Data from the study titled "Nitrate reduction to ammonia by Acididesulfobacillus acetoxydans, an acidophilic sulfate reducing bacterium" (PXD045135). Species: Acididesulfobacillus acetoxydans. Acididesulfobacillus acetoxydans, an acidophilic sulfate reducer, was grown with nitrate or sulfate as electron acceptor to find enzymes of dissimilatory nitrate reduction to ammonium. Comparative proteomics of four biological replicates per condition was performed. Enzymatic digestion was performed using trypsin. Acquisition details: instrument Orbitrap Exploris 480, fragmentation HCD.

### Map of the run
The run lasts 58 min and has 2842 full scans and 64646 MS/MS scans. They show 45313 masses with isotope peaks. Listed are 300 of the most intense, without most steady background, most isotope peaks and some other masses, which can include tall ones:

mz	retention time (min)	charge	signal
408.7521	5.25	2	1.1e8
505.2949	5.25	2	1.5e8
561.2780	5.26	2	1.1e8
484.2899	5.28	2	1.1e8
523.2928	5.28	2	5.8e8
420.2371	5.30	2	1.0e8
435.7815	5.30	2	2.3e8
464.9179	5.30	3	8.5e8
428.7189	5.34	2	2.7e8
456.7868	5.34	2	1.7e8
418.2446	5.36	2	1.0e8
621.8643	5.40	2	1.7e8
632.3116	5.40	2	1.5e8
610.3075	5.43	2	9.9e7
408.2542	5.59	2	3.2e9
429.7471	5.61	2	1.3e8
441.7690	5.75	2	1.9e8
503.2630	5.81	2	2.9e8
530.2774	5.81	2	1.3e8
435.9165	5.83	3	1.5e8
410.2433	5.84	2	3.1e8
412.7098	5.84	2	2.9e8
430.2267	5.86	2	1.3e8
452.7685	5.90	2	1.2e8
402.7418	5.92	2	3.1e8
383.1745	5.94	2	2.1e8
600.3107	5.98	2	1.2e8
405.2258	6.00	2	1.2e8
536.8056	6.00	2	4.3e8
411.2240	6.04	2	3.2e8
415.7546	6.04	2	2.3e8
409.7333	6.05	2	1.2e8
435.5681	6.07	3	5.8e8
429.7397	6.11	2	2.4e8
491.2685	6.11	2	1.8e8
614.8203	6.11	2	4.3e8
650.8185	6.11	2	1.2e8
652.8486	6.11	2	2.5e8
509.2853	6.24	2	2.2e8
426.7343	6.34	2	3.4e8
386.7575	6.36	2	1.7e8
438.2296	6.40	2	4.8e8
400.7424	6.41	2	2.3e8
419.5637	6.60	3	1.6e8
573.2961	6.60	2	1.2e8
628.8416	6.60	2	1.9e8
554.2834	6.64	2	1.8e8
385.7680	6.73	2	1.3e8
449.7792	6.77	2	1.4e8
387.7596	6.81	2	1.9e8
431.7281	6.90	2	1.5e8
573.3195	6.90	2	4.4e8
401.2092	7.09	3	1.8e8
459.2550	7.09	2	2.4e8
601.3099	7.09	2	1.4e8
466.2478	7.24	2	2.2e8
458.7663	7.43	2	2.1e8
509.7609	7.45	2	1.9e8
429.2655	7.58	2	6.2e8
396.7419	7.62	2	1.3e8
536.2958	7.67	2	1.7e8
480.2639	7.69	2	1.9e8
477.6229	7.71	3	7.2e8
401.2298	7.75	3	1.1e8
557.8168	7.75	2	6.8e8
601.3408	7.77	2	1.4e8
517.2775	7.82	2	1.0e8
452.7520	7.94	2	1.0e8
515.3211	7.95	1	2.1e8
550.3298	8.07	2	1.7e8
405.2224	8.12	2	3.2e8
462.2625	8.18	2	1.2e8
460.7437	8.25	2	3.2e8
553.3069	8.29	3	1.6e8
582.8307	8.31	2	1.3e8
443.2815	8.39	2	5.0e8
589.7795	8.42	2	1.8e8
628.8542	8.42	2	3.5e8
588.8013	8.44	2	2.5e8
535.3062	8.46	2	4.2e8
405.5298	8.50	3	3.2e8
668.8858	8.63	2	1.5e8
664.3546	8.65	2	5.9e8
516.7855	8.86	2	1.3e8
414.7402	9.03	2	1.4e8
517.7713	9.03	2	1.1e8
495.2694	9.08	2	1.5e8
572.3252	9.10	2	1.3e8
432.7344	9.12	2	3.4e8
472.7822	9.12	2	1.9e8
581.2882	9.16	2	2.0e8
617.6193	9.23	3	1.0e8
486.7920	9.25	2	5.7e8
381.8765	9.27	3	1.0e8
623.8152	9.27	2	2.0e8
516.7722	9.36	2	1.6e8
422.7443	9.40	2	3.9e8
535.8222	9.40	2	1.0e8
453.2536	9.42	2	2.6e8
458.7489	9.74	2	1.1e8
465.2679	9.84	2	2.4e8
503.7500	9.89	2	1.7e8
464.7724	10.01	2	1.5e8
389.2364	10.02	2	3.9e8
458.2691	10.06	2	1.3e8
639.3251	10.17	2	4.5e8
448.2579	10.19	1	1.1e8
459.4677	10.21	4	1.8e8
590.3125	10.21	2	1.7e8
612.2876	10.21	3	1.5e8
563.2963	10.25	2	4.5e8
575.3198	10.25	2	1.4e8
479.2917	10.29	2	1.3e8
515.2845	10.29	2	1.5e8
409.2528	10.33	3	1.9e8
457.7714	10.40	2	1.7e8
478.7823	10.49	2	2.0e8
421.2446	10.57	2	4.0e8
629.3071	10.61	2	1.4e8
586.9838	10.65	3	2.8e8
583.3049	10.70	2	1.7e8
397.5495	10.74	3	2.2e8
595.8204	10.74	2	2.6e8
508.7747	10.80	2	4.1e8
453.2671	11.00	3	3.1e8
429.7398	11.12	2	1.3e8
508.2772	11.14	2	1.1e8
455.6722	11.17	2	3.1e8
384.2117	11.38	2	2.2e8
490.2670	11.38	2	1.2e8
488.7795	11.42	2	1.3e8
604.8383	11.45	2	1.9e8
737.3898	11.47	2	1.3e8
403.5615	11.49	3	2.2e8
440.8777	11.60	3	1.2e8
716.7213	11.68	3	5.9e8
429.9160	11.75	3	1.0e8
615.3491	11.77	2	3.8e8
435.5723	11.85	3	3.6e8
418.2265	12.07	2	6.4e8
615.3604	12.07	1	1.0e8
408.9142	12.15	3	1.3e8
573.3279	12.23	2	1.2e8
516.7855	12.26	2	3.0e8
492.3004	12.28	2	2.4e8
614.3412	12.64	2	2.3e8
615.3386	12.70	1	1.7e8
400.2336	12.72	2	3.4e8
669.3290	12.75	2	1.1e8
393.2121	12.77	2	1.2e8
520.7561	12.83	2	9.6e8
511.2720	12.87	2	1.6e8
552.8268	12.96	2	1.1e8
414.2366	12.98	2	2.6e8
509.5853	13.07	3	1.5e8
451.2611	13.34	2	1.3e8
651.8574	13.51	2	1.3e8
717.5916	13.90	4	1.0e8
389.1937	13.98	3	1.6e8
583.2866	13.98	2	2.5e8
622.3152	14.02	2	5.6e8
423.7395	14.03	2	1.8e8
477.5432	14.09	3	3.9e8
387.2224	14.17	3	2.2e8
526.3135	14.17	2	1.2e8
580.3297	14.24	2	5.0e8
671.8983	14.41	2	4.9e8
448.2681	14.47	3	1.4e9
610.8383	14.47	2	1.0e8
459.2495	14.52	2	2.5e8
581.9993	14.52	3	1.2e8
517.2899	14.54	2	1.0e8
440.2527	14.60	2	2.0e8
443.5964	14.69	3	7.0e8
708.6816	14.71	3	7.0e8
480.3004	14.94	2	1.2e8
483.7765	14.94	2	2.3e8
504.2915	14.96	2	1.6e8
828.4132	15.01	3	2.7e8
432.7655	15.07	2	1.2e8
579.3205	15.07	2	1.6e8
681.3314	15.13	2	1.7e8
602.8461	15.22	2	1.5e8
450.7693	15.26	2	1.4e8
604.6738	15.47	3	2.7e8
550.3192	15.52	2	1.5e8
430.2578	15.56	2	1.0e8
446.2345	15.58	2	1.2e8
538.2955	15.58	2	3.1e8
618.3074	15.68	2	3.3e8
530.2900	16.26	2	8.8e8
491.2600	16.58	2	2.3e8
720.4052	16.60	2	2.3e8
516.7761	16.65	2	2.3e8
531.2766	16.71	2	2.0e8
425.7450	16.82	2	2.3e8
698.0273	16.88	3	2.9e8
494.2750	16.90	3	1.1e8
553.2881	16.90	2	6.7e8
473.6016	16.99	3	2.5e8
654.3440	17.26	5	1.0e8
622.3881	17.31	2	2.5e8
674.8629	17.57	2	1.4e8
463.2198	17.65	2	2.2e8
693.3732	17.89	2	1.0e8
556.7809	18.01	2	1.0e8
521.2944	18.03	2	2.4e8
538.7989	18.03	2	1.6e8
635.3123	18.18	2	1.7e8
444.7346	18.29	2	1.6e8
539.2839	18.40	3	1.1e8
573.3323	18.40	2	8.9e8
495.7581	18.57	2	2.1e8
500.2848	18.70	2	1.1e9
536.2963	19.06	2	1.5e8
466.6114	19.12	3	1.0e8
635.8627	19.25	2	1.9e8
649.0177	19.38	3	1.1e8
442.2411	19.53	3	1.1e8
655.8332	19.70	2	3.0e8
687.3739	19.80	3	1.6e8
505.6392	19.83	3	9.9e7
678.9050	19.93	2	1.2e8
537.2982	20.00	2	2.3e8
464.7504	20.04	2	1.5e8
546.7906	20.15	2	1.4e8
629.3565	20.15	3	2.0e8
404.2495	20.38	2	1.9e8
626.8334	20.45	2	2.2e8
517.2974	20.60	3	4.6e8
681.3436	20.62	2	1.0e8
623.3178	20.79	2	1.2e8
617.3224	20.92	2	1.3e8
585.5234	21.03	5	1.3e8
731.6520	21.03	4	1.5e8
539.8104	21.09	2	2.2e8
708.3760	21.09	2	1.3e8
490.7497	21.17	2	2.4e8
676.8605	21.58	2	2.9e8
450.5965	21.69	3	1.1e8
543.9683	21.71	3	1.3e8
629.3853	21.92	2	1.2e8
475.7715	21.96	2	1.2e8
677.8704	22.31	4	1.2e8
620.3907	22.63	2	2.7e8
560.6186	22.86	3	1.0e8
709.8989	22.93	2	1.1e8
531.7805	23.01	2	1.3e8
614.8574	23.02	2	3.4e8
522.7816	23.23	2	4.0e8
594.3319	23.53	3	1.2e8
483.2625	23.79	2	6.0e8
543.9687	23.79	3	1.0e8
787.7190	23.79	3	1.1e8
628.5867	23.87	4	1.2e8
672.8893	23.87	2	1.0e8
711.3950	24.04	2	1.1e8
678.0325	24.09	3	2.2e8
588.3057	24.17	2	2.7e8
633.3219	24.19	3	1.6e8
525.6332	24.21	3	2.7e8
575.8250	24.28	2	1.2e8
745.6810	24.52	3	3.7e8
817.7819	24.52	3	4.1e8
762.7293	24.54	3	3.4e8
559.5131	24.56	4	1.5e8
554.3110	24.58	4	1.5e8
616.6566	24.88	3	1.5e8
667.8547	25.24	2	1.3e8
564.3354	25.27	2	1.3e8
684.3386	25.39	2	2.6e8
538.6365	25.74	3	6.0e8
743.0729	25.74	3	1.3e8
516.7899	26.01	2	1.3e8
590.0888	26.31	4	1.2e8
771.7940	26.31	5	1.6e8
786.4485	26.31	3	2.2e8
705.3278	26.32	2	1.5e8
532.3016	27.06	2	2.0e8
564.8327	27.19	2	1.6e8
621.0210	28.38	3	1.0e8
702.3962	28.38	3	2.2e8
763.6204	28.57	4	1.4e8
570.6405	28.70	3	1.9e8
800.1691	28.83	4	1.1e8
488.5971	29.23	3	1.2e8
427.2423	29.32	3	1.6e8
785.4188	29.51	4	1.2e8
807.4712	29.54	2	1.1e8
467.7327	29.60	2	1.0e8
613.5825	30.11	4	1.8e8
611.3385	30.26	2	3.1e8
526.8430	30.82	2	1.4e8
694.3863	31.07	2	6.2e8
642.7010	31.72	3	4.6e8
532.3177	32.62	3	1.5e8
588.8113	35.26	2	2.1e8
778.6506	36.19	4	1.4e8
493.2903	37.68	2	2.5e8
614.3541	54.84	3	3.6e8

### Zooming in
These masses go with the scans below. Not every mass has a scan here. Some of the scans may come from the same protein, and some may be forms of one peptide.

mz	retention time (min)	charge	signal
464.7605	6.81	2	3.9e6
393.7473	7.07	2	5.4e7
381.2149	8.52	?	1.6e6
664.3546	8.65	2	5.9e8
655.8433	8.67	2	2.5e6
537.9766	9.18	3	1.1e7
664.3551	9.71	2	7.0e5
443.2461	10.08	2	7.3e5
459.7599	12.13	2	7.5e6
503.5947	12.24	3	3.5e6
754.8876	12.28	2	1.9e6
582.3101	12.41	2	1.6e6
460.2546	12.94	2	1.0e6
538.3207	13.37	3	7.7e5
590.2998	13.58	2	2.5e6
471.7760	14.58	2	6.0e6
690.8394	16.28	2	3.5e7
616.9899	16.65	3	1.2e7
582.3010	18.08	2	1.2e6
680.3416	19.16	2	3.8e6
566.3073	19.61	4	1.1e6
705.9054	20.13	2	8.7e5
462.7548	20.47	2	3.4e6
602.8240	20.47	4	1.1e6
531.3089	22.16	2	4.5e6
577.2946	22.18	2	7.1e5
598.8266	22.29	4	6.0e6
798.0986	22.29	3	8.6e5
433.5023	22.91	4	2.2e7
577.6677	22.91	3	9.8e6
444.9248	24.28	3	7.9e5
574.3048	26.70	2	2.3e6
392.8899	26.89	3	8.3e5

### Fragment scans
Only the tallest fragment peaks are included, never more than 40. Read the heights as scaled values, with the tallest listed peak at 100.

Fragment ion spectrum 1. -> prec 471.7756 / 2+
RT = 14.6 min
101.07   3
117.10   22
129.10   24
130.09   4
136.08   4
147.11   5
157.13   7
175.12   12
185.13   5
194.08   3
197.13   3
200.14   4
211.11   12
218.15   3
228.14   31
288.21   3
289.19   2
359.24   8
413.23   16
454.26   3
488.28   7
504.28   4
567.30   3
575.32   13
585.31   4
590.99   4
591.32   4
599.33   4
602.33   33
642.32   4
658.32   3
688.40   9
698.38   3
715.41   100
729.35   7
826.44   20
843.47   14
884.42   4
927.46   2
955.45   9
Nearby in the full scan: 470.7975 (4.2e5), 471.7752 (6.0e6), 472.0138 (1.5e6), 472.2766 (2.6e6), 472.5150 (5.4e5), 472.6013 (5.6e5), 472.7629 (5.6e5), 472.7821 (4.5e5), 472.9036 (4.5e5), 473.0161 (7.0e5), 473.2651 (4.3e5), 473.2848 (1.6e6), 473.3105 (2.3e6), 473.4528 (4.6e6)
Fragment ions:
  175.12 y1 +R
  288.21 y2 +I
  359.24 y3 +A
  488.28 y4 +E
  602.33 y5 +N
  715.41 y6 +L
  843.47 y7 +Q
  228.14 b2 +VQ
  698.38 y6-NH3
  826.44 y7-NH3
  413.23 y7-H2O(2+)
  211.11 b2-NH3
  200.14 a2
  101.07 imm(Q)
Proposed sequence: VQLNEAIR
Confidence in the match: high, 99%
Further peaks fit a co-eluting peptide: LAEVRGESPEKIASQAAK, charge 4, m/z 471.76; its peaks: y1 147.11, b2 185.13, y2 218.15, y3 289.19, y5 504.28, y6 575.32, y7 688.40

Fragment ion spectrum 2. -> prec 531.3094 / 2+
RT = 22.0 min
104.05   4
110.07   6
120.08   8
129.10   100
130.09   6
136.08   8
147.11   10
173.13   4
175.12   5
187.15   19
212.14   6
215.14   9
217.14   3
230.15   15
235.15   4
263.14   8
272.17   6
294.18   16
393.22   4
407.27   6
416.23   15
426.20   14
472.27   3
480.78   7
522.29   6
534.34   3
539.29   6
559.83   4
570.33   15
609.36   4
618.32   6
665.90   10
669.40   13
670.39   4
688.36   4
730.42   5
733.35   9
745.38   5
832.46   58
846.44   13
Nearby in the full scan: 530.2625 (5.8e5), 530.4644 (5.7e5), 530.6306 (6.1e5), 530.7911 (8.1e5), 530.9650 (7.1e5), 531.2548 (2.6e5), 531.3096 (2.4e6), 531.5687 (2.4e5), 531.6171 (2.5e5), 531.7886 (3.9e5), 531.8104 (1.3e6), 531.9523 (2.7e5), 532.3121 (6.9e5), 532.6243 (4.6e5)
Fragment ions:
  147.11 y1 +K
  294.18 y2 +F
  407.27 y3 +L
  570.33 y4 +Y
  669.40 y5 +V
  832.46 y6 +Y
  480.78 y7(2+) +K
  230.15 b2 +TK
  393.22 b3 +Y
  129.10 y1-H2O
  130.09 y1-NH3
  472.27 y7-NH3(2+)
  212.14 b2-H2O
  235.15 int(YV-CO)
  263.14 int(YV)
  426.20 int(YVY)
  539.29 int(YVYL)
  120.08 imm(F)
  136.08 imm(Y)
Proposed sequence: TKYVYLFK
Confidence in the match: high, 99%

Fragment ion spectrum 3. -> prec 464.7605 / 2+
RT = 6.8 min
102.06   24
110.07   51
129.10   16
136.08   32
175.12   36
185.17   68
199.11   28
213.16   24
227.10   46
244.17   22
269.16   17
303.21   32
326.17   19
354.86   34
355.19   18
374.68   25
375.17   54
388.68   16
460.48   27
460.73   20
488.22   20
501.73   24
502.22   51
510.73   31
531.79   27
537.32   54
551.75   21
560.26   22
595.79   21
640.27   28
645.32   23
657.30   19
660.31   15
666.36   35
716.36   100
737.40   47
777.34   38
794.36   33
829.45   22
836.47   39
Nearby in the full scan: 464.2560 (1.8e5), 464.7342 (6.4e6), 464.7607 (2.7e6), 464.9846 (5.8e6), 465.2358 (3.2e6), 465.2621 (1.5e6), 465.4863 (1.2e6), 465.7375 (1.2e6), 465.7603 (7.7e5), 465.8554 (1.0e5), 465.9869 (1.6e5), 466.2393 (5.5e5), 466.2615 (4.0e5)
Fragment ions:
  244.17 y2 +PK
  645.32 y6
  716.36 y7 +A
  829.45 y8 +L
  213.16 b2 +VL
  129.10 y1-H2O
  185.17 a2
Proposed sequence: VLANADTPK
Confidence in the match: high, 99%
Further peaks fit a co-eluting peptide: QADREGHPEVAEAYKR, charge 4, m/z 464.73; its peaks: y1 175.12, y2 303.21, y4 537.32, b6 657.30, y5 666.36, y6 737.40, b7 794.36, y7 836.47

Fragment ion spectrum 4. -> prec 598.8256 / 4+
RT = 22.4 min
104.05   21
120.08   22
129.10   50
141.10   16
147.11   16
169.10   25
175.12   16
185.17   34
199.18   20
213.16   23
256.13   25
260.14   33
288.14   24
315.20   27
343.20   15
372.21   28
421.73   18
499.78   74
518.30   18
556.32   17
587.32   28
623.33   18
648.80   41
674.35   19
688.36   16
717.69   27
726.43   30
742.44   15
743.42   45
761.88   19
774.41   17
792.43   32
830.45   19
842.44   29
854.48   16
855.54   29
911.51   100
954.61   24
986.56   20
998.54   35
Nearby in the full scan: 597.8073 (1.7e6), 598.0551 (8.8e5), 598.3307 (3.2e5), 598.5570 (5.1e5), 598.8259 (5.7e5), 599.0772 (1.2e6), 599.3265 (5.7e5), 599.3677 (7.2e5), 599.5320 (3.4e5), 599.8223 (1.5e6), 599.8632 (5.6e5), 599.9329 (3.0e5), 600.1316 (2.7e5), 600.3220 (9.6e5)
Fragment ions:
  147.11 y1 +K
  587.32 y7
  674.35 y8 +S
  842.44 y10 +PA
  421.73 y10(2+)
  911.51 y20(2+)
  129.10 y1-H2O
  986.56 y22-H2O(2+)
  256.13 int(PAS)
  343.20 int(LATG)
  104.05 imm(M)
Proposed sequence: RMDPAAKPDLLATGLPASPGAASGK
Confidence in the match: low, 60%

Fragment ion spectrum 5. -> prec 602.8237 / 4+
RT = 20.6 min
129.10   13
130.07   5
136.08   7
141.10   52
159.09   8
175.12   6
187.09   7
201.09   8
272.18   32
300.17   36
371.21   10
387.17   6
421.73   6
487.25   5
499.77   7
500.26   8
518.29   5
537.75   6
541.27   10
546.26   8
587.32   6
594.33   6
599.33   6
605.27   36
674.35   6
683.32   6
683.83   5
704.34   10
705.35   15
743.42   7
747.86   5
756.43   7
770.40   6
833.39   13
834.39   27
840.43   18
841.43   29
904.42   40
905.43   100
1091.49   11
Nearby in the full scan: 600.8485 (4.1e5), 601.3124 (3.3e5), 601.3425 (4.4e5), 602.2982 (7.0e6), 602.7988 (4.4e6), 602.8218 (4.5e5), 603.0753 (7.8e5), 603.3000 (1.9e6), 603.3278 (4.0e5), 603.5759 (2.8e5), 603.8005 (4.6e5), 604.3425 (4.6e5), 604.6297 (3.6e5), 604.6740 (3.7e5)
Fragment ions: -
Proposed sequence: none found
Part of the spectrum fits: IWAEVPM[Oxidation]GER, charge 2, m/z 602.30; its peaks: y1 175.12, b2 300.17, b3 371.21, y5 605.27, y6 704.34, y7 833.39, y8 904.42

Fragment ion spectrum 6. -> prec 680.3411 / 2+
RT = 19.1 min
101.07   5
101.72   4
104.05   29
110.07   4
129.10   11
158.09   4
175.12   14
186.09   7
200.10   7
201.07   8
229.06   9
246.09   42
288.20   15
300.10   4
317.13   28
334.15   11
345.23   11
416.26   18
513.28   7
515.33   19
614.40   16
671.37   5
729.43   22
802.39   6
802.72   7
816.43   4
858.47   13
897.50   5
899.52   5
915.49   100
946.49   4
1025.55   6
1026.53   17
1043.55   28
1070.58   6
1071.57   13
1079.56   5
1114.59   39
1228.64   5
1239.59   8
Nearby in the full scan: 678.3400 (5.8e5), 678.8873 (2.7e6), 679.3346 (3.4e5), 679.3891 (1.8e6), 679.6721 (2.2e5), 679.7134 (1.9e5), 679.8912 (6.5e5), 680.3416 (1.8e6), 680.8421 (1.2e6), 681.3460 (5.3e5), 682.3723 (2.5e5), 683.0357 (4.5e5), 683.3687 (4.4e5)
Fragment ions:
  175.12 y1 +R
  288.20 y2 +I
  345.23 y3 +G
  416.26 y4 +A
  515.33 y5 +V
  614.40 y6 +V
  729.43 y7 +D
  858.47 y8 +E
  915.49 y9 +G
  1043.55 y10 +Q
  1114.59 y11 +A
  1228.64 y12 +N
  246.09 b2 +MN
  317.13 b3 +A
  158.09 y1-NH3
  1025.55 y10-H2O
  1026.53 y10-NH3
  513.28 y10-H2O(2+)
  229.06 b2-NH3
  300.10 b3-NH3
  186.09 int(NA)
  200.10 int(AQ)
  101.07 imm(Q)
  104.05 imm(M)
Proposed sequence: MNAQGEDVVAGIR
Confidence in the match: high, 99%

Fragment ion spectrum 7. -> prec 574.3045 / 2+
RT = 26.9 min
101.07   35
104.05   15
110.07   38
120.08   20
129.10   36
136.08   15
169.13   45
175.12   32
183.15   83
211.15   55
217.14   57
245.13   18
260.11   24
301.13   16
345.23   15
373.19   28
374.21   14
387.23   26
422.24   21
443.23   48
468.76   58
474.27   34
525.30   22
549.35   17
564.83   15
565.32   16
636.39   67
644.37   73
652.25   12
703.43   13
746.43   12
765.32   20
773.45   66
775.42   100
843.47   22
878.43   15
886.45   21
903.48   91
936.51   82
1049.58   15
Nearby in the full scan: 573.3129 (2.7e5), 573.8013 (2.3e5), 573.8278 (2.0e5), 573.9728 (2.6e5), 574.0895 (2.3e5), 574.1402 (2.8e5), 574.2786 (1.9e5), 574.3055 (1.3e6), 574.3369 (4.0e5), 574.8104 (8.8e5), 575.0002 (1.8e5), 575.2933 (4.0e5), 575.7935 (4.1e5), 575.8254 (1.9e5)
Fragment ions:
  175.12 y1 +R
  345.23 y3 +LG
  474.27 y4 +E
  644.37 y6 +AV
  775.42 y7 +M
  903.48 y8 +Q
  245.13 b2 +LM
  373.19 b3 +Q
  886.45 y8-NH3
  443.23 y8-H2O(2+)
  217.14 a2
  101.07 imm(Q)
  104.05 imm(M)
Proposed sequence: LMQMAVELGR
Confidence in the match: high, 99%

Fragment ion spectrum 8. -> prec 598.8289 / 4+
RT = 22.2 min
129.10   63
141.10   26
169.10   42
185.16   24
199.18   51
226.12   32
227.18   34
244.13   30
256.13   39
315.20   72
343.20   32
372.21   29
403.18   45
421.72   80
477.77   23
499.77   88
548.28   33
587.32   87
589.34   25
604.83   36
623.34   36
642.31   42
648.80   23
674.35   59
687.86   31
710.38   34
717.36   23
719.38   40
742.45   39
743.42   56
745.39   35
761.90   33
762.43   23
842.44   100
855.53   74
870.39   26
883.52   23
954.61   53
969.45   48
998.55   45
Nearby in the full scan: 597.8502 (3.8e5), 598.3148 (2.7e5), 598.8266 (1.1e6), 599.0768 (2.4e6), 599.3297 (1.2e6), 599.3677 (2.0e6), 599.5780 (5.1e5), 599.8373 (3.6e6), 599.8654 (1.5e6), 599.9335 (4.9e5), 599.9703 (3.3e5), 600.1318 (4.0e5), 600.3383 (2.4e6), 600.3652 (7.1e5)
Fragment ions:
  587.32 y7
  674.35 y8 +S
  745.39 y9 +A
  842.44 y10 +P
  421.72 y10(2+)
  403.18 b3 +RMD
  642.31 b6 +PAA
  548.28 b10(2+)
  604.83 b11(2+) +L
  719.38 b14(2+) +ATG
  129.10 y1-H2O
  710.38 b14-H2O(2+)
  226.12 int(PGA)
  256.13 int(PAS)
Proposed sequence: RMDPAAKPDLLATGLPASPGAASGK
Confidence in the match: fairly high, 90%
Further peaks fit a co-eluting peptide: DKVLNISIPAK, charge 2, m/z 599.37; its peaks: b2 244.13, y3 315.20, b3 343.20, y7 742.45, y8 855.53, y9 954.61

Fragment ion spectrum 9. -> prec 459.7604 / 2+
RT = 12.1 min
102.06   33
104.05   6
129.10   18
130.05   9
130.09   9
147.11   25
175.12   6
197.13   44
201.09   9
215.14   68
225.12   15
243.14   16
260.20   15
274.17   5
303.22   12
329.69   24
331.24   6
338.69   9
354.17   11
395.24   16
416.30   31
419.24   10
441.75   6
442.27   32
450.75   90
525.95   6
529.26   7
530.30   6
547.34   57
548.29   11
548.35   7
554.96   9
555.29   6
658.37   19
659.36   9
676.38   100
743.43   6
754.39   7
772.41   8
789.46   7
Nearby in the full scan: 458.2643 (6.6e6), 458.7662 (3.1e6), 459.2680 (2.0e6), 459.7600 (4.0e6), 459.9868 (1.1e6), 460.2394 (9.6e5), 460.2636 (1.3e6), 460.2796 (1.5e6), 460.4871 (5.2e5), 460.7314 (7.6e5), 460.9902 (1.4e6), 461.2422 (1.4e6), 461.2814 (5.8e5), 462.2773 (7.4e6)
Fragment ions:
  147.11 y1 +K
  303.22 y2 +R
  416.30 y3 +L
  547.34 y4 +M
  274.17 y4(2+)
  676.38 y5 +E
  338.69 y5(2+)
  395.24 y6(2+) +L
  243.14 b2 +EL
  772.41 b6
  129.10 y1-H2O
  130.09 y1-NH3
  659.36 y5-NH3
  329.69 y5-H2O(2+)
  225.12 b2-H2O
  354.17 b3-H2O
  754.39 b6-H2O
  102.06 a1
  215.14 a2
  450.75 p-H2O(2+)
  104.05 imm(M)
Proposed sequence: ELEMLRK
Confidence in the match: high, 99%

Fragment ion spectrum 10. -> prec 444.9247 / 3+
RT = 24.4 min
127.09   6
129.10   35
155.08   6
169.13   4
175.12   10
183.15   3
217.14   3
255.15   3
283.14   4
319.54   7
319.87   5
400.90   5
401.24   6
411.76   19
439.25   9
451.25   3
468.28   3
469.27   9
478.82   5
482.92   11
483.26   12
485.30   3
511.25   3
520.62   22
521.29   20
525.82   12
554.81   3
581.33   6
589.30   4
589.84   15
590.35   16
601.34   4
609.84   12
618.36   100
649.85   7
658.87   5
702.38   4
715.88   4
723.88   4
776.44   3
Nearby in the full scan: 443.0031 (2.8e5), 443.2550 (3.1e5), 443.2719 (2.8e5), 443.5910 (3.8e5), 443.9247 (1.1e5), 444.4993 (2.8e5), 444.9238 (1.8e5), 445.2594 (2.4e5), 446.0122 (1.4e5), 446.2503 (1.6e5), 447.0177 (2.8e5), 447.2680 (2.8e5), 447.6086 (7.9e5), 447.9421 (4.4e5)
Fragment ions:
  175.12 y1 +R
  411.76 y6(2+)
  469.27 y7(2+) +D
  525.82 y8(2+) +L
  589.84 y9(2+) +Q
  618.36 y10(2+) +G
  155.08 b2 +PG
  283.14 b3 +Q
  511.25 b5 +LD
  451.25 y3-NH3
  581.33 y9-NH3(2+)
  609.84 y10-NH3(2+)
  127.09 a2
  255.15 a3
  483.26 a5
  439.25 p-NH3(3+)
  590.35 y9(2+) 13C
Proposed sequence: PGQLDQLLHRR
Confidence in the match: high, 99%

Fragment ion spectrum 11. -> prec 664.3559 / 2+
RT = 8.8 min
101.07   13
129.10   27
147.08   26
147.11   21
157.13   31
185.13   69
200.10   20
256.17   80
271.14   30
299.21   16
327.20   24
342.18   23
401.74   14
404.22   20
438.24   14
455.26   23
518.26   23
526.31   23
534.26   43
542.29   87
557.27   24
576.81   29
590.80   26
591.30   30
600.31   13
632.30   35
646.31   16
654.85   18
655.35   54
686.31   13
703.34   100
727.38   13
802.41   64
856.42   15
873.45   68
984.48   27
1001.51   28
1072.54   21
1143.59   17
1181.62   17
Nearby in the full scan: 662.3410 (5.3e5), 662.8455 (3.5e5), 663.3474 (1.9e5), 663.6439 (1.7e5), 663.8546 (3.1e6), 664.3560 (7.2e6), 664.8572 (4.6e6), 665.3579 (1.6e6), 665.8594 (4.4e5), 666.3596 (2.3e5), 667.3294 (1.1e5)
Fragment ions:
  147.08 y1 +Q
  404.22 y3 +KE
  518.26 y4 +N
  632.30 y5 +N
  703.34 y6 +A
  802.41 y7 +V
  873.45 y8 +A
  1001.51 y9 +Q
  1072.54 y10 +A
  1143.59 y11 +A
  185.13 b2 +LA
  256.17 b3 +A
  327.20 b4 +A
  455.26 b5 +Q
  526.31 b6 +A
  686.31 y6-NH3
  856.42 y8-NH3
  984.48 y9-NH3
  438.24 b5-NH3
  157.13 a2
  299.21 a4
  655.35 p-H2O(2+)
  200.10 int(AQ)
  271.14 int(AAQ)
  342.18 int(AAAQ)
  101.07 imm(Q)
Proposed sequence: LAAAQAVANNKEQ
Confidence in the match: high, 99%

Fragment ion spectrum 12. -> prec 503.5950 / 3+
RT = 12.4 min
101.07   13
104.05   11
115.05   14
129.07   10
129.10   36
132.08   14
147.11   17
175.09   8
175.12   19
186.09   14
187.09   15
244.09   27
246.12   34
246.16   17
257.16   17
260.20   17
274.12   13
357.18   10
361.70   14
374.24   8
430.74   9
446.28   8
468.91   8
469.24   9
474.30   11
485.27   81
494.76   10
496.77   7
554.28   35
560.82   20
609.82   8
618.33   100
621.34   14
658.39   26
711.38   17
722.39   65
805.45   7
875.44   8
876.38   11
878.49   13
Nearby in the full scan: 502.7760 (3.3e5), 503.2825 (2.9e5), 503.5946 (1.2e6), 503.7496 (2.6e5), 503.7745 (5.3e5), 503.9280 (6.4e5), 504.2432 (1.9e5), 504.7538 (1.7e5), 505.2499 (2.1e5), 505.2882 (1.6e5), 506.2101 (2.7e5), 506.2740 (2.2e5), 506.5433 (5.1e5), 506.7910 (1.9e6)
Fragment ions:
  147.11 y1 +K
  446.28 y7(2+)
  560.82 y9(2+) +ND
  618.33 y10(2+) +D
  711.38 y11(2+) +W
  274.12 b2 +SW
  129.10 y1-H2O
  609.82 y10-NH3(2+)
  246.12 a2
Proposed sequence: SWDNDRAVVYRK
Confidence in the match: fairly high, 90%

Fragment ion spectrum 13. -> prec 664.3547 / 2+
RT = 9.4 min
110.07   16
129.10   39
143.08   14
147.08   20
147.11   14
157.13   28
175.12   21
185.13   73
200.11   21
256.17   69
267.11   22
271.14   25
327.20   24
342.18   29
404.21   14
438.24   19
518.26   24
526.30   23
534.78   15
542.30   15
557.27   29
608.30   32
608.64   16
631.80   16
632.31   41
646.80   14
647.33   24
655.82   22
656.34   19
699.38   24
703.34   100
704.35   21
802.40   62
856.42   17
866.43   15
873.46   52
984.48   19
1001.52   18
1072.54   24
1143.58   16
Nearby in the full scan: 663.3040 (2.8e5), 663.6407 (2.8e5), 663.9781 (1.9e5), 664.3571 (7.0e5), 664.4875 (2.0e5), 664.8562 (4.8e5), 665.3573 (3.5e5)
The same precursor as scan 11. Recurring here: scan 11's y4, y5, y6, y7, y8, y9, y10 and y11.
Fragment ions:
  147.08 y1 +Q
  404.21 y3 +KE
  518.26 y4 +N
  632.31 y5 +N
  703.34 y6 +A
  802.40 y7 +V
  873.46 y8 +A
  1001.52 y9 +Q
  1072.54 y10 +A
  1143.58 y11 +A
  185.13 b2 +LA
  256.17 b3 +A
  327.20 b4 +A
  526.30 b6 +QA
  856.42 y8-NH3
  984.48 y9-NH3
  438.24 b5-NH3
  157.13 a2
  143.08 int(AA)
  200.11 int(AQ)
  271.14 int(AAQ)
  342.18 int(AAAQ)
Proposed sequence: LAAAQAVANNKEQ
Confidence in the match: high, 99%

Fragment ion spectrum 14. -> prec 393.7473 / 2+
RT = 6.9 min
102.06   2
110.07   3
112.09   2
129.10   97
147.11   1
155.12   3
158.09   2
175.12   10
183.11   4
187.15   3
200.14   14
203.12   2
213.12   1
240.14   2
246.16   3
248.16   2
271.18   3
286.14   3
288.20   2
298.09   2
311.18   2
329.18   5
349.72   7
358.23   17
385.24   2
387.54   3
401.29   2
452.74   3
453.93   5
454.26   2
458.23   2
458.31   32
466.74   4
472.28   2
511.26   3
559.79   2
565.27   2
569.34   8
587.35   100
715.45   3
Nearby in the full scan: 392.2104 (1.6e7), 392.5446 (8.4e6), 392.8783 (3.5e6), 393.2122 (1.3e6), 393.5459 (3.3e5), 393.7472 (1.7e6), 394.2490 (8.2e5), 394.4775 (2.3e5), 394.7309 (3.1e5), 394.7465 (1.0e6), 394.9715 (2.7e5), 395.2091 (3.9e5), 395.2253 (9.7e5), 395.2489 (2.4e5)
Fragment ions:
  175.12 y1 +R
  288.20 y2 +L
  401.29 y3 +L
  458.31 y4 +G
  587.35 y5 +E
  715.45 y6 +K
  358.23 y6(2+)
  200.14 b2 +AK
  329.18 b3 +E
  158.09 y1-NH3
  271.18 y2-NH3
  569.34 y5-H2O
  349.72 y6-NH3(2+)
  183.11 b2-NH3
  311.18 b3-H2O
  385.24 p-NH3(2+)
  102.06 imm(E)
  112.09 imm(R-NH3)
Proposed sequence: AKEGLLR
Confidence in the match: high, 99%

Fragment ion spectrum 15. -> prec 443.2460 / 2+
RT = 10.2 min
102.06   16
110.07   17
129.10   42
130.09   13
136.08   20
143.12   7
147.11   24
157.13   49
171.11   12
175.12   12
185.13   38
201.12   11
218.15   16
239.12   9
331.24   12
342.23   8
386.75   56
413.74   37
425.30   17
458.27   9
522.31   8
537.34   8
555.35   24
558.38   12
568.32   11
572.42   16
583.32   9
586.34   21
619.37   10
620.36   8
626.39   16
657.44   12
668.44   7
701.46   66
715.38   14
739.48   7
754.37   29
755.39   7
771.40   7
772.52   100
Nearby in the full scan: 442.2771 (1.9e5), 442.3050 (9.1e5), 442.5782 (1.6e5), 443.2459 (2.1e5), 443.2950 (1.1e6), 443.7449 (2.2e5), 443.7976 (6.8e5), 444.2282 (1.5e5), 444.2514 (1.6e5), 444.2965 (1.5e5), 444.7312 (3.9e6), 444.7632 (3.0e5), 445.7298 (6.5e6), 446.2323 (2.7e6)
Fragment ions:
  147.11 y1 +K
  218.15 y2 +A
  558.38 y5 +ALR
  129.10 y1-H2O
  130.09 y1-NH3
  201.12 y2-NH3
Proposed sequence: DPDALRAK
Confidence in the match: low, 60%

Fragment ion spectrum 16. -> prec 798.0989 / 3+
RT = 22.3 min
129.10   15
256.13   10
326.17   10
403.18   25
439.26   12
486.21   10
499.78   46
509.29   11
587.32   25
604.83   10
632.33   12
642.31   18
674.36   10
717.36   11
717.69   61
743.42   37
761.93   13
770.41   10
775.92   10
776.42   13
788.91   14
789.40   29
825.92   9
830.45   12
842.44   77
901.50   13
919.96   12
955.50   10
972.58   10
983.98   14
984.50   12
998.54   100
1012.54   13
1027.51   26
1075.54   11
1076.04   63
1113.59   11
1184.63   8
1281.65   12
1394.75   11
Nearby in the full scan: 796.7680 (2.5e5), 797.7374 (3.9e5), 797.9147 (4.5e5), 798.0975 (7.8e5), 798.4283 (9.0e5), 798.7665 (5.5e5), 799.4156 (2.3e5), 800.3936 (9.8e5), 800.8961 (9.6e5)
Same neutral mass as scan 8, in a different charge state and at about the same time. Shared peaks include that scan's b3, b6, b11(2+), y7, y8 and y10.
Fragment ions:
  587.32 y7
  674.36 y8 +S
  842.44 y10 +PA
  955.50 y11 +L
  1012.54 y12 +G
  1113.59 y13 +T
  1184.63 y14 +A
  403.18 b3 +RMD
  642.31 b6 +PAA
  770.41 b7 +K
  604.83 b11(2+)
  775.92 b15(2+)
  129.10 y1-H2O
  256.13 int(PAS)
  326.17 int(PDL)
  776.42 b15(2+) 13C
Proposed sequence: RMDPAAKPDLLATGLPASPGAASGK
Confidence in the match: fairly high, 90%

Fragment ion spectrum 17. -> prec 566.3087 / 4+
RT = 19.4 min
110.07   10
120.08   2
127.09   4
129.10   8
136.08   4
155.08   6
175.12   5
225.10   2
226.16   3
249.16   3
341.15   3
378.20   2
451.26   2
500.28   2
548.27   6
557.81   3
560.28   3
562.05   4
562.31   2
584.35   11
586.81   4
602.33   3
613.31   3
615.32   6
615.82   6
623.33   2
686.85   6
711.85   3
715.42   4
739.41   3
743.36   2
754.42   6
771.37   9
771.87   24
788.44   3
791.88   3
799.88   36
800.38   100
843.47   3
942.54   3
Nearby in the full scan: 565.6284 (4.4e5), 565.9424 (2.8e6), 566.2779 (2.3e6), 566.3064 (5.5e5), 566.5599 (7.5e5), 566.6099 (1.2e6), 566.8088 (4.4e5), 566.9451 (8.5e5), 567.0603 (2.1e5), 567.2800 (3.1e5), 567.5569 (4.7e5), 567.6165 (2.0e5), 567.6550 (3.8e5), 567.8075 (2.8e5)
Compared with scan 1, this peptide measures about 1319.67 Da heavier. Recurring here: that scan's y1, y5, y6 and y7.
Fragment ions:
  175.12 y1 +R
  602.33 y5
  715.42 y6 +L
  843.47 y7 +Q
  942.54 y8 +V
  584.35 y10(2+) +PK
  754.42 y13(2+) +PQD
  225.10 b2 +HS
  378.20 b7(2+)
  548.27 b10(2+) +PQD
  562.05 p-NH3(4+)
  110.07 imm(H)
  120.08 imm(F)
  562.31 p-NH3(4+) 13C
Proposed sequence: HSTGKPFPQDPKVQLNEAIR
Confidence in the match: fairly high, 90%

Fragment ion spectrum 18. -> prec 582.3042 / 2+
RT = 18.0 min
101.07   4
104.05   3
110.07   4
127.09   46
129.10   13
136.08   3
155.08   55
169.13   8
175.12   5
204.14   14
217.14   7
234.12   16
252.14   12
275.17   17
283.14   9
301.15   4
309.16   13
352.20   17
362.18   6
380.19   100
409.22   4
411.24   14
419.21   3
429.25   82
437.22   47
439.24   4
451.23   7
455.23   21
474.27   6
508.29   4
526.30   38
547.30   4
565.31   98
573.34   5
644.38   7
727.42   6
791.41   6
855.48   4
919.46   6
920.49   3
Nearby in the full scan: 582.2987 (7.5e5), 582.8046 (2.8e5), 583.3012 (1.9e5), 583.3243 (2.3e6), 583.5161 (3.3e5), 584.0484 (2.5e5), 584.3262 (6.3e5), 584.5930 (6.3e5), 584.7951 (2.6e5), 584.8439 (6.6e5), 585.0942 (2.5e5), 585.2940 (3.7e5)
Against scan 7, the neutral mass is about 16.00 Da heavier. Shared peaks include that scan's y1, y4 and y6. Moved by the same mass: that scan's y7 to 791.41, y8 to 919.46.
Fragment ions:
  175.12 y1 +R
  474.27 y4 +ELG
  573.34 y5 +V
  644.38 y6 +A
  791.41 y7 +M[Oxidation]
  919.46 y8 +Q
  727.42 y7-CH4SO
  855.48 y8-CH4SO
  451.23 y8-H2O(2+)
  217.14 a2
  101.07 imm(Q)
  104.05 imm(M)
Proposed sequence: LMQM[Oxidation]AVELGR
Confidence in the match: fairly high, 90%

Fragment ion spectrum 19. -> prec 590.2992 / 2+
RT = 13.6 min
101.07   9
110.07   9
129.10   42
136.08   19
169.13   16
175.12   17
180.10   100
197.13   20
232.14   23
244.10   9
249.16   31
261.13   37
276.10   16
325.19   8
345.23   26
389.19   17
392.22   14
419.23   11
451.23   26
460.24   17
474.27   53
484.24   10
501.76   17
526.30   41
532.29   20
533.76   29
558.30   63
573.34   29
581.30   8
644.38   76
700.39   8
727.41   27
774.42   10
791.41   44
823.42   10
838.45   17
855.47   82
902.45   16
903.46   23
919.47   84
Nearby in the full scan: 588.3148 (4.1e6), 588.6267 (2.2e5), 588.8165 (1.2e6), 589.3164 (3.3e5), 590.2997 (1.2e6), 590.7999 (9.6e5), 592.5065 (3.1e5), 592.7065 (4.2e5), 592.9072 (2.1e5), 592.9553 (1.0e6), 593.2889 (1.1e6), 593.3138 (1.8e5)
Compared with scan 18, this peptide measures about 15.99 Da heavier. Recurring here: that scan's y1, y4, y5, y6, y7 and y8.
Fragment ions:
  175.12 y1 +R
  232.14 y2 +G
  345.23 y3 +L
  474.27 y4 +E
  573.34 y5 +V
  644.38 y6 +A
  791.41 y7 +M[Oxidation]
  919.47 y8 +Q
  460.24 y8(2+)
  533.76 y9(2+) +M[Oxidation]
  261.13 b2 +LM[Oxidation]
  389.19 b3 +Q
  727.41 y7-CH4SO
  855.47 y8-CH4SO
  902.45 y8-NH3
  451.23 y8-H2O(2+)
  501.76 y9-CH4SO(2+)
  197.13 b2-CH4SO
  325.19 b3-CH4SO
  558.30 p-CH4SO(2+)
  276.10 int(M[Oxidation]Q)
  101.07 imm(Q)
Proposed sequence: LM[Oxidation]QM[Oxidation]AVELGR
Confidence in the match: high, 99%

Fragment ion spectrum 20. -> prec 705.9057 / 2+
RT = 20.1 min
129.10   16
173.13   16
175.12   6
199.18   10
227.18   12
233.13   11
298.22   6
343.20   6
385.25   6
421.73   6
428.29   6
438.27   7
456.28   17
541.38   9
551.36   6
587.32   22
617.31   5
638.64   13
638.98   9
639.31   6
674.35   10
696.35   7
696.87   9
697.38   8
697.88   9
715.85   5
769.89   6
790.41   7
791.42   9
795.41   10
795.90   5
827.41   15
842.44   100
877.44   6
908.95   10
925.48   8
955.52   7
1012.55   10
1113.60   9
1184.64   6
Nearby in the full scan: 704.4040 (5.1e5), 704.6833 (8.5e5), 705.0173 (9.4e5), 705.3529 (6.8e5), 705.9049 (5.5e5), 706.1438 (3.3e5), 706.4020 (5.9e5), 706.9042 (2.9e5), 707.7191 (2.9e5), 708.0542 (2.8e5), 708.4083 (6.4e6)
Compared with scan 16, this peptide measures about 981.48 Da lighter. Recurring here: that scan's y7, y8, y10, y11, y12, y13 and y14.
Fragment ions:
  587.32 y7
  674.35 y8 +S
  842.44 y10 +PA
  421.73 y10(2+)
  955.52 y11 +L
  1012.55 y12 +G
  1113.60 y13 +T
  1184.64 y14 +A
  227.18 b2 +LL
  298.22 b3 +A
  456.28 b5 +TG
  129.10 y1-H2O
  438.27 b5-H2O
  551.36 b6-H2O
  199.18 a2
  428.29 a5
  343.20 int(LATG)
Proposed sequence: LLATGLPASPGAASGK
Confidence in the match: fairly high, 90%

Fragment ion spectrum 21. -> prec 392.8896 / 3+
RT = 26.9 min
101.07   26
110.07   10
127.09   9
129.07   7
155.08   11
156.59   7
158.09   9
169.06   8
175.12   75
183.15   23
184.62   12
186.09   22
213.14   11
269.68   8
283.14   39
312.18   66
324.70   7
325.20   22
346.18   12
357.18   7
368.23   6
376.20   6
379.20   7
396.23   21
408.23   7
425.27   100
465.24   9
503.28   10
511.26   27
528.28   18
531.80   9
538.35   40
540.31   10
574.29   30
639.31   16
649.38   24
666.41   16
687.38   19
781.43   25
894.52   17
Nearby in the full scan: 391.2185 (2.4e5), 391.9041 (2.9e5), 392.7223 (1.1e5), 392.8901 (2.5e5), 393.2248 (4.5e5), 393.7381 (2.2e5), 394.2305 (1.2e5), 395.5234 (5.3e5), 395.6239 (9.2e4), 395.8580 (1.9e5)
Compared with scan 10, the neutral mass is about 156.11 Da lighter. Shared peaks include scan 10's b2, b3, b5 and y1. Moved by the same mass, divided by the ion's charge: scan 10's y10(2+) to 540.31 (y9(2+) here).
Fragment ions:
  175.12 y1 +R
  312.18 y2 +H
  156.59 y2(2+)
  425.27 y3 +L
  213.14 y3(2+)
  538.35 y4 +L
  269.68 y4(2+)
  666.41 y5 +Q
  781.43 y6 +D
  894.52 y7 +L
  540.31 y9(2+) +GQ
  155.08 b2 +PG
  283.14 b3 +Q
  396.23 b4 +L
  511.26 b5 +D
  639.31 b6 +Q
  158.09 y1-NH3
  408.23 y3-NH3
  649.38 y5-NH3
  325.20 y5-NH3(2+)
  503.28 y8-NH3(2+)
  531.80 y9-NH3(2+)
  379.20 b4-NH3
  127.09 a2
  368.23 a4
  186.09 int(GQ)
  357.18 int(QLD)
  101.07 imm(Q)
  110.07 imm(H)
Proposed sequence: PGQLDQLLHR
Confidence in the match: high, 99%

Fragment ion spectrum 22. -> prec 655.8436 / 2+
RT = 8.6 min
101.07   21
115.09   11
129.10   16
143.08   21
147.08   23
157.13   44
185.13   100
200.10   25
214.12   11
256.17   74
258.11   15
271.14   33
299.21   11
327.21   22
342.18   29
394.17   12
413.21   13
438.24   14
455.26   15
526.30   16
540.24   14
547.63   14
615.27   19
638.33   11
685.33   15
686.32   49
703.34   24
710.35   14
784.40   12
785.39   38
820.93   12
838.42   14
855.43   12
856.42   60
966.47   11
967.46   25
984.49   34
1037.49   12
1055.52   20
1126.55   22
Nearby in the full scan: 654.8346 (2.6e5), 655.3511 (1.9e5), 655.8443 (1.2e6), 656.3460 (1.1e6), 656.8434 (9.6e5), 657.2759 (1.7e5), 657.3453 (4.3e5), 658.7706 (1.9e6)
Fragment ions:
  147.08 y1 +Q
  615.27 y5
  686.32 y6 +A
  785.39 y7 +V
  856.42 y8 +A
  984.49 y9 +Q
  1055.52 y10 +A
  1126.55 y11 +A
  185.13 b2 +LA
  256.17 b3 +A
  327.21 b4 +A
  455.26 b5 +Q
  526.30 b6 +A
  258.11 y2-H2O
  838.42 y8-H2O
  966.47 y9-H2O
  967.46 y9-NH3
  438.24 b5-NH3
  157.13 a2
  299.21 a4
  115.09 int(AA-CO)
  143.08 int(AA)
  200.10 int(AQ)
  214.12 int(AAA)
  271.14 int(AAQ)
  342.18 int(AAAQ)
  101.07 imm(Q)
Proposed sequence: LAAAQAVAN[Ammonia-loss]NKEQ
Confidence in the match: very low, 35%
Alternative assignments: LAAAQAVANN[Ammonia-loss]KEQ, very low, 35%

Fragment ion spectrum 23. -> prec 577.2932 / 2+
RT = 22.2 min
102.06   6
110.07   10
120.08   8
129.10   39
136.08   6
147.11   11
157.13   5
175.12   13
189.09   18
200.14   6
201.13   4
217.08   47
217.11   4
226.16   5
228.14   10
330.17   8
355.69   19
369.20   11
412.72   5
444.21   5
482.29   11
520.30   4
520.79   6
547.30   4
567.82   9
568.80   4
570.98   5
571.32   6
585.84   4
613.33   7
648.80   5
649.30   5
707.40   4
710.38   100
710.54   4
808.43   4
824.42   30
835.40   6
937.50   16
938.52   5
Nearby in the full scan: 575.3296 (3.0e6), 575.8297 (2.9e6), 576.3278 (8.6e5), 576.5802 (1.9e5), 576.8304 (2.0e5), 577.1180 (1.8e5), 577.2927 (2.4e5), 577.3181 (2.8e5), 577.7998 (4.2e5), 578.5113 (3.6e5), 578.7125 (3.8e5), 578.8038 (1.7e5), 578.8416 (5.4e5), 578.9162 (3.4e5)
Fragment ions:
  175.12 y1 +R
  369.20 y3 +GH
  482.29 y4 +L
  613.33 y5 +M
  710.38 y6 +P
  355.69 y6(2+)
  824.42 y7 +N
  412.72 y7(2+)
  937.50 y8 +L
  217.08 b2 +SE
  330.17 b3 +L
  444.21 b4 +N
  189.09 a2
  200.14 int(LN-CO)
  228.14 int(LN)
  102.06 imm(E)
  110.07 imm(H)
Proposed sequence: SELNPMLGHR
Confidence in the match: high, 99%

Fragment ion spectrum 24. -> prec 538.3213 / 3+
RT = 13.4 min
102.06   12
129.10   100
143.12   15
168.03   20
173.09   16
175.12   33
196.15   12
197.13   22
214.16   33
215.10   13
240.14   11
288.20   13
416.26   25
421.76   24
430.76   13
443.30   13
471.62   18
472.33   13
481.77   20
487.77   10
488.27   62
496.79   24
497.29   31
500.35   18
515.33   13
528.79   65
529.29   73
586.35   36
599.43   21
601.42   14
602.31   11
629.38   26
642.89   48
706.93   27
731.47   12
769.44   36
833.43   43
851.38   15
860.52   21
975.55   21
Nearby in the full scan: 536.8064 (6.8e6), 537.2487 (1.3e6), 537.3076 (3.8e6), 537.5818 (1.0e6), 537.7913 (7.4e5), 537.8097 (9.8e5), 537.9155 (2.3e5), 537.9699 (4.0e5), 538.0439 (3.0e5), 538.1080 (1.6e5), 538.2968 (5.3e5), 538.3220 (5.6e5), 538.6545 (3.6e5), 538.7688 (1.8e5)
Fragment ions:
  175.12 y1 +R
  500.35 y4 +ILV
  599.43 y5 +V
  586.35 y11(2+)
  642.89 y12(2+) +L
  706.93 y13(2+) +K
  471.62 y13(3+)
  173.09 a2
  102.06 imm(E)
Proposed sequence: AEKLGNSGEKVILVR
Confidence in the match: fairly high, 90%

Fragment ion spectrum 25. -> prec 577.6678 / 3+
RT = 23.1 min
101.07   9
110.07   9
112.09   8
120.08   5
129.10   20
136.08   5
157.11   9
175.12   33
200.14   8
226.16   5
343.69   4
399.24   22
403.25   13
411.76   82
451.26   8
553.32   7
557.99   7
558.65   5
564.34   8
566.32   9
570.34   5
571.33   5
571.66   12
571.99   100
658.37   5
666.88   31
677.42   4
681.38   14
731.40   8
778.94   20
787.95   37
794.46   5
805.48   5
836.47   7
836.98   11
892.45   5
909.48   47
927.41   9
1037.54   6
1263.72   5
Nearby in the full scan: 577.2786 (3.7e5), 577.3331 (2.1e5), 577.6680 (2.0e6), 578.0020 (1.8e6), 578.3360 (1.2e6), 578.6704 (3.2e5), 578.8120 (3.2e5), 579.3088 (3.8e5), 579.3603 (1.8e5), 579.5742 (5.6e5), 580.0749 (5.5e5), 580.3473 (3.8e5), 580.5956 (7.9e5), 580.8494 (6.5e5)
Compared with scan 10, this peptide measures about 398.23 Da heavier. The peaks in common include that scan's y1 and y6(2+). Shifted by that mass: scan 10's b2 to 553.32 (b5 here), b3 to 681.38 (b6 here), b5 to 909.48 (b8 here).
Fragment ions:
  175.12 y1 +R
  411.76 y6(2+)
  666.88 y11(2+)
  731.40 y12(2+) +E
  787.95 y13(2+) +I
  399.24 b3 +RIE
  553.32 b5 +PG
  681.38 b6 +Q
  794.46 b7 +L
  909.48 b8 +D
  1037.54 b9 +Q
  778.94 b13(2+)
  157.11 y1-H2O
  451.26 y3-NH3
  564.34 y4-NH3
  677.42 y5-NH3
  805.48 y6-NH3
  403.25 y6-NH3(2+)
  658.37 y11-NH3(2+)
  892.45 b8-NH3
  571.66 p-H2O(3+)
  571.99 p-NH3(3+)
  101.07 imm(Q)
  110.07 imm(H)
  112.09 imm(R-NH3)
Proposed sequence: RIEPGQLDQLLHRR
Confidence in the match: high, 99%

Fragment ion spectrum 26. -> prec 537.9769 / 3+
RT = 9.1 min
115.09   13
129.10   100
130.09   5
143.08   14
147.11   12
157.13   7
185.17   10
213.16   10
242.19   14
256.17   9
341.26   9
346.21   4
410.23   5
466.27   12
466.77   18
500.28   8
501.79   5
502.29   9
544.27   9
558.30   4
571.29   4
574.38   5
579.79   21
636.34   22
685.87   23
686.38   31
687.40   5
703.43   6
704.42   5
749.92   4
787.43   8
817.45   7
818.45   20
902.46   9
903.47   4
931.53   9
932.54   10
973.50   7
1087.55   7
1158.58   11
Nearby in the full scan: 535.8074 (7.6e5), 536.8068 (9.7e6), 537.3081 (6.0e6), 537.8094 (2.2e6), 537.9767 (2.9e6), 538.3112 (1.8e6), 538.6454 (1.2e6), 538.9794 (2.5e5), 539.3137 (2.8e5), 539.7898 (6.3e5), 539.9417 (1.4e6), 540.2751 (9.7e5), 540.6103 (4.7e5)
Fragment ions:
  147.11 y1 +K
  346.21 y3 +AQ
  686.38 y6 +PKD
  787.43 y7 +T
  902.46 y8 +D
  973.50 y9 +A
  1087.55 y10 +N
  544.27 y10(2+)
  1158.58 y11 +A
  579.79 y11(2+)
  636.34 y12(2+) +L
  685.87 y13(2+) +V
  749.92 y14(2+) +K
  500.28 y14(3+)
  242.19 b2 +LK
  341.26 b3 +V
  129.10 y1-H2O
  130.09 y1-NH3
  571.29 y11-NH3(2+)
  185.17 int(VL-CO)
  213.16 int(VL)
Proposed sequence: LKVLANADTPKDAQK
Confidence in the match: high, 99%

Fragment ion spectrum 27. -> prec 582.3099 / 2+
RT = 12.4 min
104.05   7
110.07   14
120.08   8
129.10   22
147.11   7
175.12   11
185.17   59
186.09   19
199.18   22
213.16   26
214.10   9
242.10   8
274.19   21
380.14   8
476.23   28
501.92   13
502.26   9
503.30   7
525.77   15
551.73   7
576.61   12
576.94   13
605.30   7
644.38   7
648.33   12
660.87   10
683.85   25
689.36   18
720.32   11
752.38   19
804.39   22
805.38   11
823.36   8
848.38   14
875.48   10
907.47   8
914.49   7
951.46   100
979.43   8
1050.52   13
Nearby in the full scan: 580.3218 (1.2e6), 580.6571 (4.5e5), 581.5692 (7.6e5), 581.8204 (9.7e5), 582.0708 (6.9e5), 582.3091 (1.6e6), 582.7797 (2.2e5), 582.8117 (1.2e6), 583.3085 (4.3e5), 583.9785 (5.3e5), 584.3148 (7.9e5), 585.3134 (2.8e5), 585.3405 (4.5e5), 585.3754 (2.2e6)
Fragment ions:
  147.11 y1 +K
  503.30 y4 +RAE
  689.36 y6 +AD
  804.39 y7 +D
  951.46 y8 +F
  476.23 y8(2+)
  1050.52 y9 +V
  525.77 y9(2+)
  213.16 b2 +IV
  129.10 y1-H2O
  185.17 a2
  120.08 imm(F)
Proposed sequence: IVFDADRAEK
Confidence in the match: high, 99%

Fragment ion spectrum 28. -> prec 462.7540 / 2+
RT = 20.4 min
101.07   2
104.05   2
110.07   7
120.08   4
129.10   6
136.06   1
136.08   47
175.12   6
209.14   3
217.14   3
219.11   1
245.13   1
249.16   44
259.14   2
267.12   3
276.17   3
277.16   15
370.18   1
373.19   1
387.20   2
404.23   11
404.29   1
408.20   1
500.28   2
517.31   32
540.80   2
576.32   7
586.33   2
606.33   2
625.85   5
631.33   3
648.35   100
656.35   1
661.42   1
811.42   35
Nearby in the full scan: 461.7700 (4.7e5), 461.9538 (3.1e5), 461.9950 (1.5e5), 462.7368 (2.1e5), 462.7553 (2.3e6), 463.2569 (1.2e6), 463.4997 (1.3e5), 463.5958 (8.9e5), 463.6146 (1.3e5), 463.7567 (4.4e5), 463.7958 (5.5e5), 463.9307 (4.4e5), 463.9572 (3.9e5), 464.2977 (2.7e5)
Fragment ions:
  175.12 y1 +R
  276.17 y2 +T
  404.23 y3 +Q
  517.31 y4 +L
  648.35 y5 +M
  811.42 y6 +Y
  277.16 b2 +LY
  408.20 b3 +M
  387.20 y3-NH3
  500.28 y4-NH3
  259.14 b2-H2O
  631.33 b5-H2O
  249.16 a2
  217.14 int(ML-CO)
  245.13 int(ML)
  373.19 int(MLQ)
  101.07 imm(Q)
  104.05 imm(M)
  136.08 imm(Y)
Proposed sequence: LYMLQTR
Confidence in the match: high, 99%

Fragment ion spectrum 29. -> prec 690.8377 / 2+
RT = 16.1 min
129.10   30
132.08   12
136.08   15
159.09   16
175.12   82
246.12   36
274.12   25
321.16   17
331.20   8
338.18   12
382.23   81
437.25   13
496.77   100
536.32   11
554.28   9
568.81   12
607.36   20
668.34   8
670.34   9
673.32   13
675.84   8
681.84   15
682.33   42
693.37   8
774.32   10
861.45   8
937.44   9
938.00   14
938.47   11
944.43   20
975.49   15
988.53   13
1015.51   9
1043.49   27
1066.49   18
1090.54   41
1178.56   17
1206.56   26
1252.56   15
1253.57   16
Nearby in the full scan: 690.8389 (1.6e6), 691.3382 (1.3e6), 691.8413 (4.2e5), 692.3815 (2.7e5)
Against scan 12, the neutral mass is about 128.10 Da lighter. The peaks in common include that scan's b2. Shifted by that mass, divided by the ion's charge: that scan's y7(2+) to 382.23 (y6(2+) here), y9(2+) to 496.77 (y8(2+) here), y10(2+) to 554.28 (y9(2+) here).
Fragment ions:
  175.12 y1 +R
  338.18 y2 +Y
  437.25 y3 +V
  536.32 y4 +V
  607.36 y5 +A
  382.23 y6(2+) +R
  496.77 y8(2+) +ND
  554.28 y9(2+) +D
  274.12 b2 +SW
  774.32 b6
  944.43 b8 +AV
  1043.49 b9 +V
  1206.56 b10 +Y
  321.16 y2-NH3
  861.45 y7-NH3
  975.49 y8-NH3
  1090.54 y9-NH3
  246.12 a2
  1015.51 a9
  1178.56 a10
  681.84 p-H2O(2+)
  682.33 p-NH3(2+)
  136.08 imm(Y)
  159.09 imm(W)
Proposed sequence: SWDNDRAVVYR
Confidence in the match: high, 99%
Further peaks fit a co-eluting peptide: KWEEDNLYQR, charge 2, m/z 690.84; its peaks: y5 693.37, y7 937.44, y8 1066.49, y9 1252.56

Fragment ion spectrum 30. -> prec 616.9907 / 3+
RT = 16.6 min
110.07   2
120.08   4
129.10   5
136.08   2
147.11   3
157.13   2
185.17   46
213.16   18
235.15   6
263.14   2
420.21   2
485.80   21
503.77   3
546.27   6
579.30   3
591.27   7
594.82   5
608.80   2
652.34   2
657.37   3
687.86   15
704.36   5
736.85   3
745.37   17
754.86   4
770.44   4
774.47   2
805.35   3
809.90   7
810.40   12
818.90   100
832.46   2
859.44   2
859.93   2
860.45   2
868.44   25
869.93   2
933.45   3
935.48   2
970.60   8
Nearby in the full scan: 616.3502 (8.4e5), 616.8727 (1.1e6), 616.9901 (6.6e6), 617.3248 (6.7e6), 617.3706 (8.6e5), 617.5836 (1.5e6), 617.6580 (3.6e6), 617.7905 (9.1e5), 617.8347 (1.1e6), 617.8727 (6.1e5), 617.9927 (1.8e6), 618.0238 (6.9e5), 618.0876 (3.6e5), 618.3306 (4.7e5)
Against scan 27, the neutral mass is about 685.35 Da heavier. The peaks in common include that scan's b2 and y1. Shifted by that mass, divided by the ion's charge: that scan's y8(2+) to 818.90 (y15(2+) here), y9(2+) to 868.44 (y16(2+) here).
Fragment ions:
  147.11 y1 +K
  420.21 y4 +SGE
  591.27 y6 +GN
  704.36 y7 +L
  832.46 y8 +K
  594.82 y11(2+) +RAE
  652.34 y12(2+) +D
  687.86 y13(2+) +A
  745.37 y14(2+) +D
  818.90 y15(2+) +F
  546.27 y15(3+)
  868.44 y16(2+) +V
  579.30 y16(3+)
  213.16 b2 +IV
  129.10 y1-H2O
  736.85 y14-NH3(2+)
  809.90 y15-H2O(2+)
  810.40 y15-NH3(2+)
  859.44 y16-H2O(2+)
  859.93 y16-NH3(2+)
  185.17 a2
  120.08 imm(F)
Proposed sequence: IVFDADRAEKLGNSGEK
Confidence in the match: high, 99%

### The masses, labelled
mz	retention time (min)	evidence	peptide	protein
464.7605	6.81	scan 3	VLANADTPK	Pyruvate, phosphate dikinase (A0A8S0X7P4)
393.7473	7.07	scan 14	AKEGLLR	Pyruvate, phosphate dikinase (A0A8S0X7P4)
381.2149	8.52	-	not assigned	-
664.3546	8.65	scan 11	LAAAQAVANNKEQ	Pyruvate, phosphate dikinase (A0A8S0X7P4)
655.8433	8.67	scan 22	LAAAQAVAN[Ammonia-loss]NKEQ (only a guess)	Pyruvate, phosphate dikinase (A0A8S0X7P4), if the peptide is right
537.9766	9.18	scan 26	LKVLANADTPKDAQK	Pyruvate, phosphate dikinase (A0A8S0X7P4)
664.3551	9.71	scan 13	LAAAQAVANNKEQ	Pyruvate, phosphate dikinase (A0A8S0X7P4)
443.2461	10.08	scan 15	DPDALRAK (uncertain)	Pyruvate, phosphate dikinase (A0A8S0X7P4), if the peptide is right
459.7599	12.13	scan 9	ELEMLRK	Pyruvate, phosphate dikinase (A0A8S0X7P4)
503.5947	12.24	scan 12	SWDNDRAVVYRK	Pyruvate, phosphate dikinase (A0A8S0X7P4)
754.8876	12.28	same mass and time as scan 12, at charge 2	SWDNDRAVVYRK	Pyruvate, phosphate dikinase (A0A8S0X7P4)
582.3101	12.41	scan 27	IVFDADRAEK	Pyruvate, phosphate dikinase (A0A8S0X7P4)
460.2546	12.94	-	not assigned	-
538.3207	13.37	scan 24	AEKLGNSGEKVILVR	Pyruvate, phosphate dikinase (A0A8S0X7P4)
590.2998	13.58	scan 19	LM[Oxidation]QM[Oxidation]AVELGR	Pyruvate, phosphate dikinase (A0A8S0X7P4)
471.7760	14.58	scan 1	VQLNEAIR	Pyruvate, phosphate dikinase (A0A8S0X7P4)
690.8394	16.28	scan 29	SWDNDRAVVYR	Pyruvate, phosphate dikinase (A0A8S0X7P4)
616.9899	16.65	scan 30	IVFDADRAEKLGNSGEK	Pyruvate, phosphate dikinase (A0A8S0X7P4)
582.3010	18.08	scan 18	LMQM[Oxidation]AVELGR	Pyruvate, phosphate dikinase (A0A8S0X7P4)
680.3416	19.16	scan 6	MNAQGEDVVAGIR	Pyruvate, phosphate dikinase (A0A8S0X7P4)
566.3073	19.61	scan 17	HSTGKPFPQDPKVQLNEAIR	Pyruvate, phosphate dikinase (A0A8S0X7P4)
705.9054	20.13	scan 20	LLATGLPASPGAASGK	Pyruvate, phosphate dikinase (A0A8S0X7P4)
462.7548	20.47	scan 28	LYMLQTR	Pyruvate, phosphate dikinase (A0A8S0X7P4)
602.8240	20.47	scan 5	not assigned	-
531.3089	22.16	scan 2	TKYVYLFK	Pyruvate, phosphate dikinase (A0A8S0X7P4)
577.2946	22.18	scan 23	SELNPMLGHR	Pyruvate, phosphate dikinase (A0A8S0X7P4)
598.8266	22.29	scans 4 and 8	RMDPAAKPDLLATGLPASPGAASGK	Pyruvate, phosphate dikinase (A0A8S0X7P4)
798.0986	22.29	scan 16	RMDPAAKPDLLATGLPASPGAASGK	Pyruvate, phosphate dikinase (A0A8S0X7P4)
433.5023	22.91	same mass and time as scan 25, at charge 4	RIEPGQLDQLLHRR	Pyruvate, phosphate dikinase (A0A8S0X7P4)
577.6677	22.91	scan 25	RIEPGQLDQLLHRR	Pyruvate, phosphate dikinase (A0A8S0X7P4)
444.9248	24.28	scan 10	PGQLDQLLHRR	Pyruvate, phosphate dikinase (A0A8S0X7P4)
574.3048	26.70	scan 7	LMQMAVELGR	Pyruvate, phosphate dikinase (A0A8S0X7P4)
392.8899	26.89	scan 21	PGQLDQLLHR	Pyruvate, phosphate dikinase (A0A8S0X7P4)

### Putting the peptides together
- Scans 1, 2, 3, 6, 7, 8, 9, 10, 11, 12, 13, 14, 16, 17, 18, 19, 20, 21, 23, 24, 25, 26, 27, 28, 29 and 30: 22 peptides of Pyruvate, phosphate dikinase (DEACI_1288, A0A8S0X7P4). These scans cover residues 2-9, 188-207, 212-223, 272-284, 329-335, 365-424, 530-544, 648-654, 660-669, 716-722, 815-824 and 868-880 of its 880 residues. Scans 4, 15 and 22 may belong here too.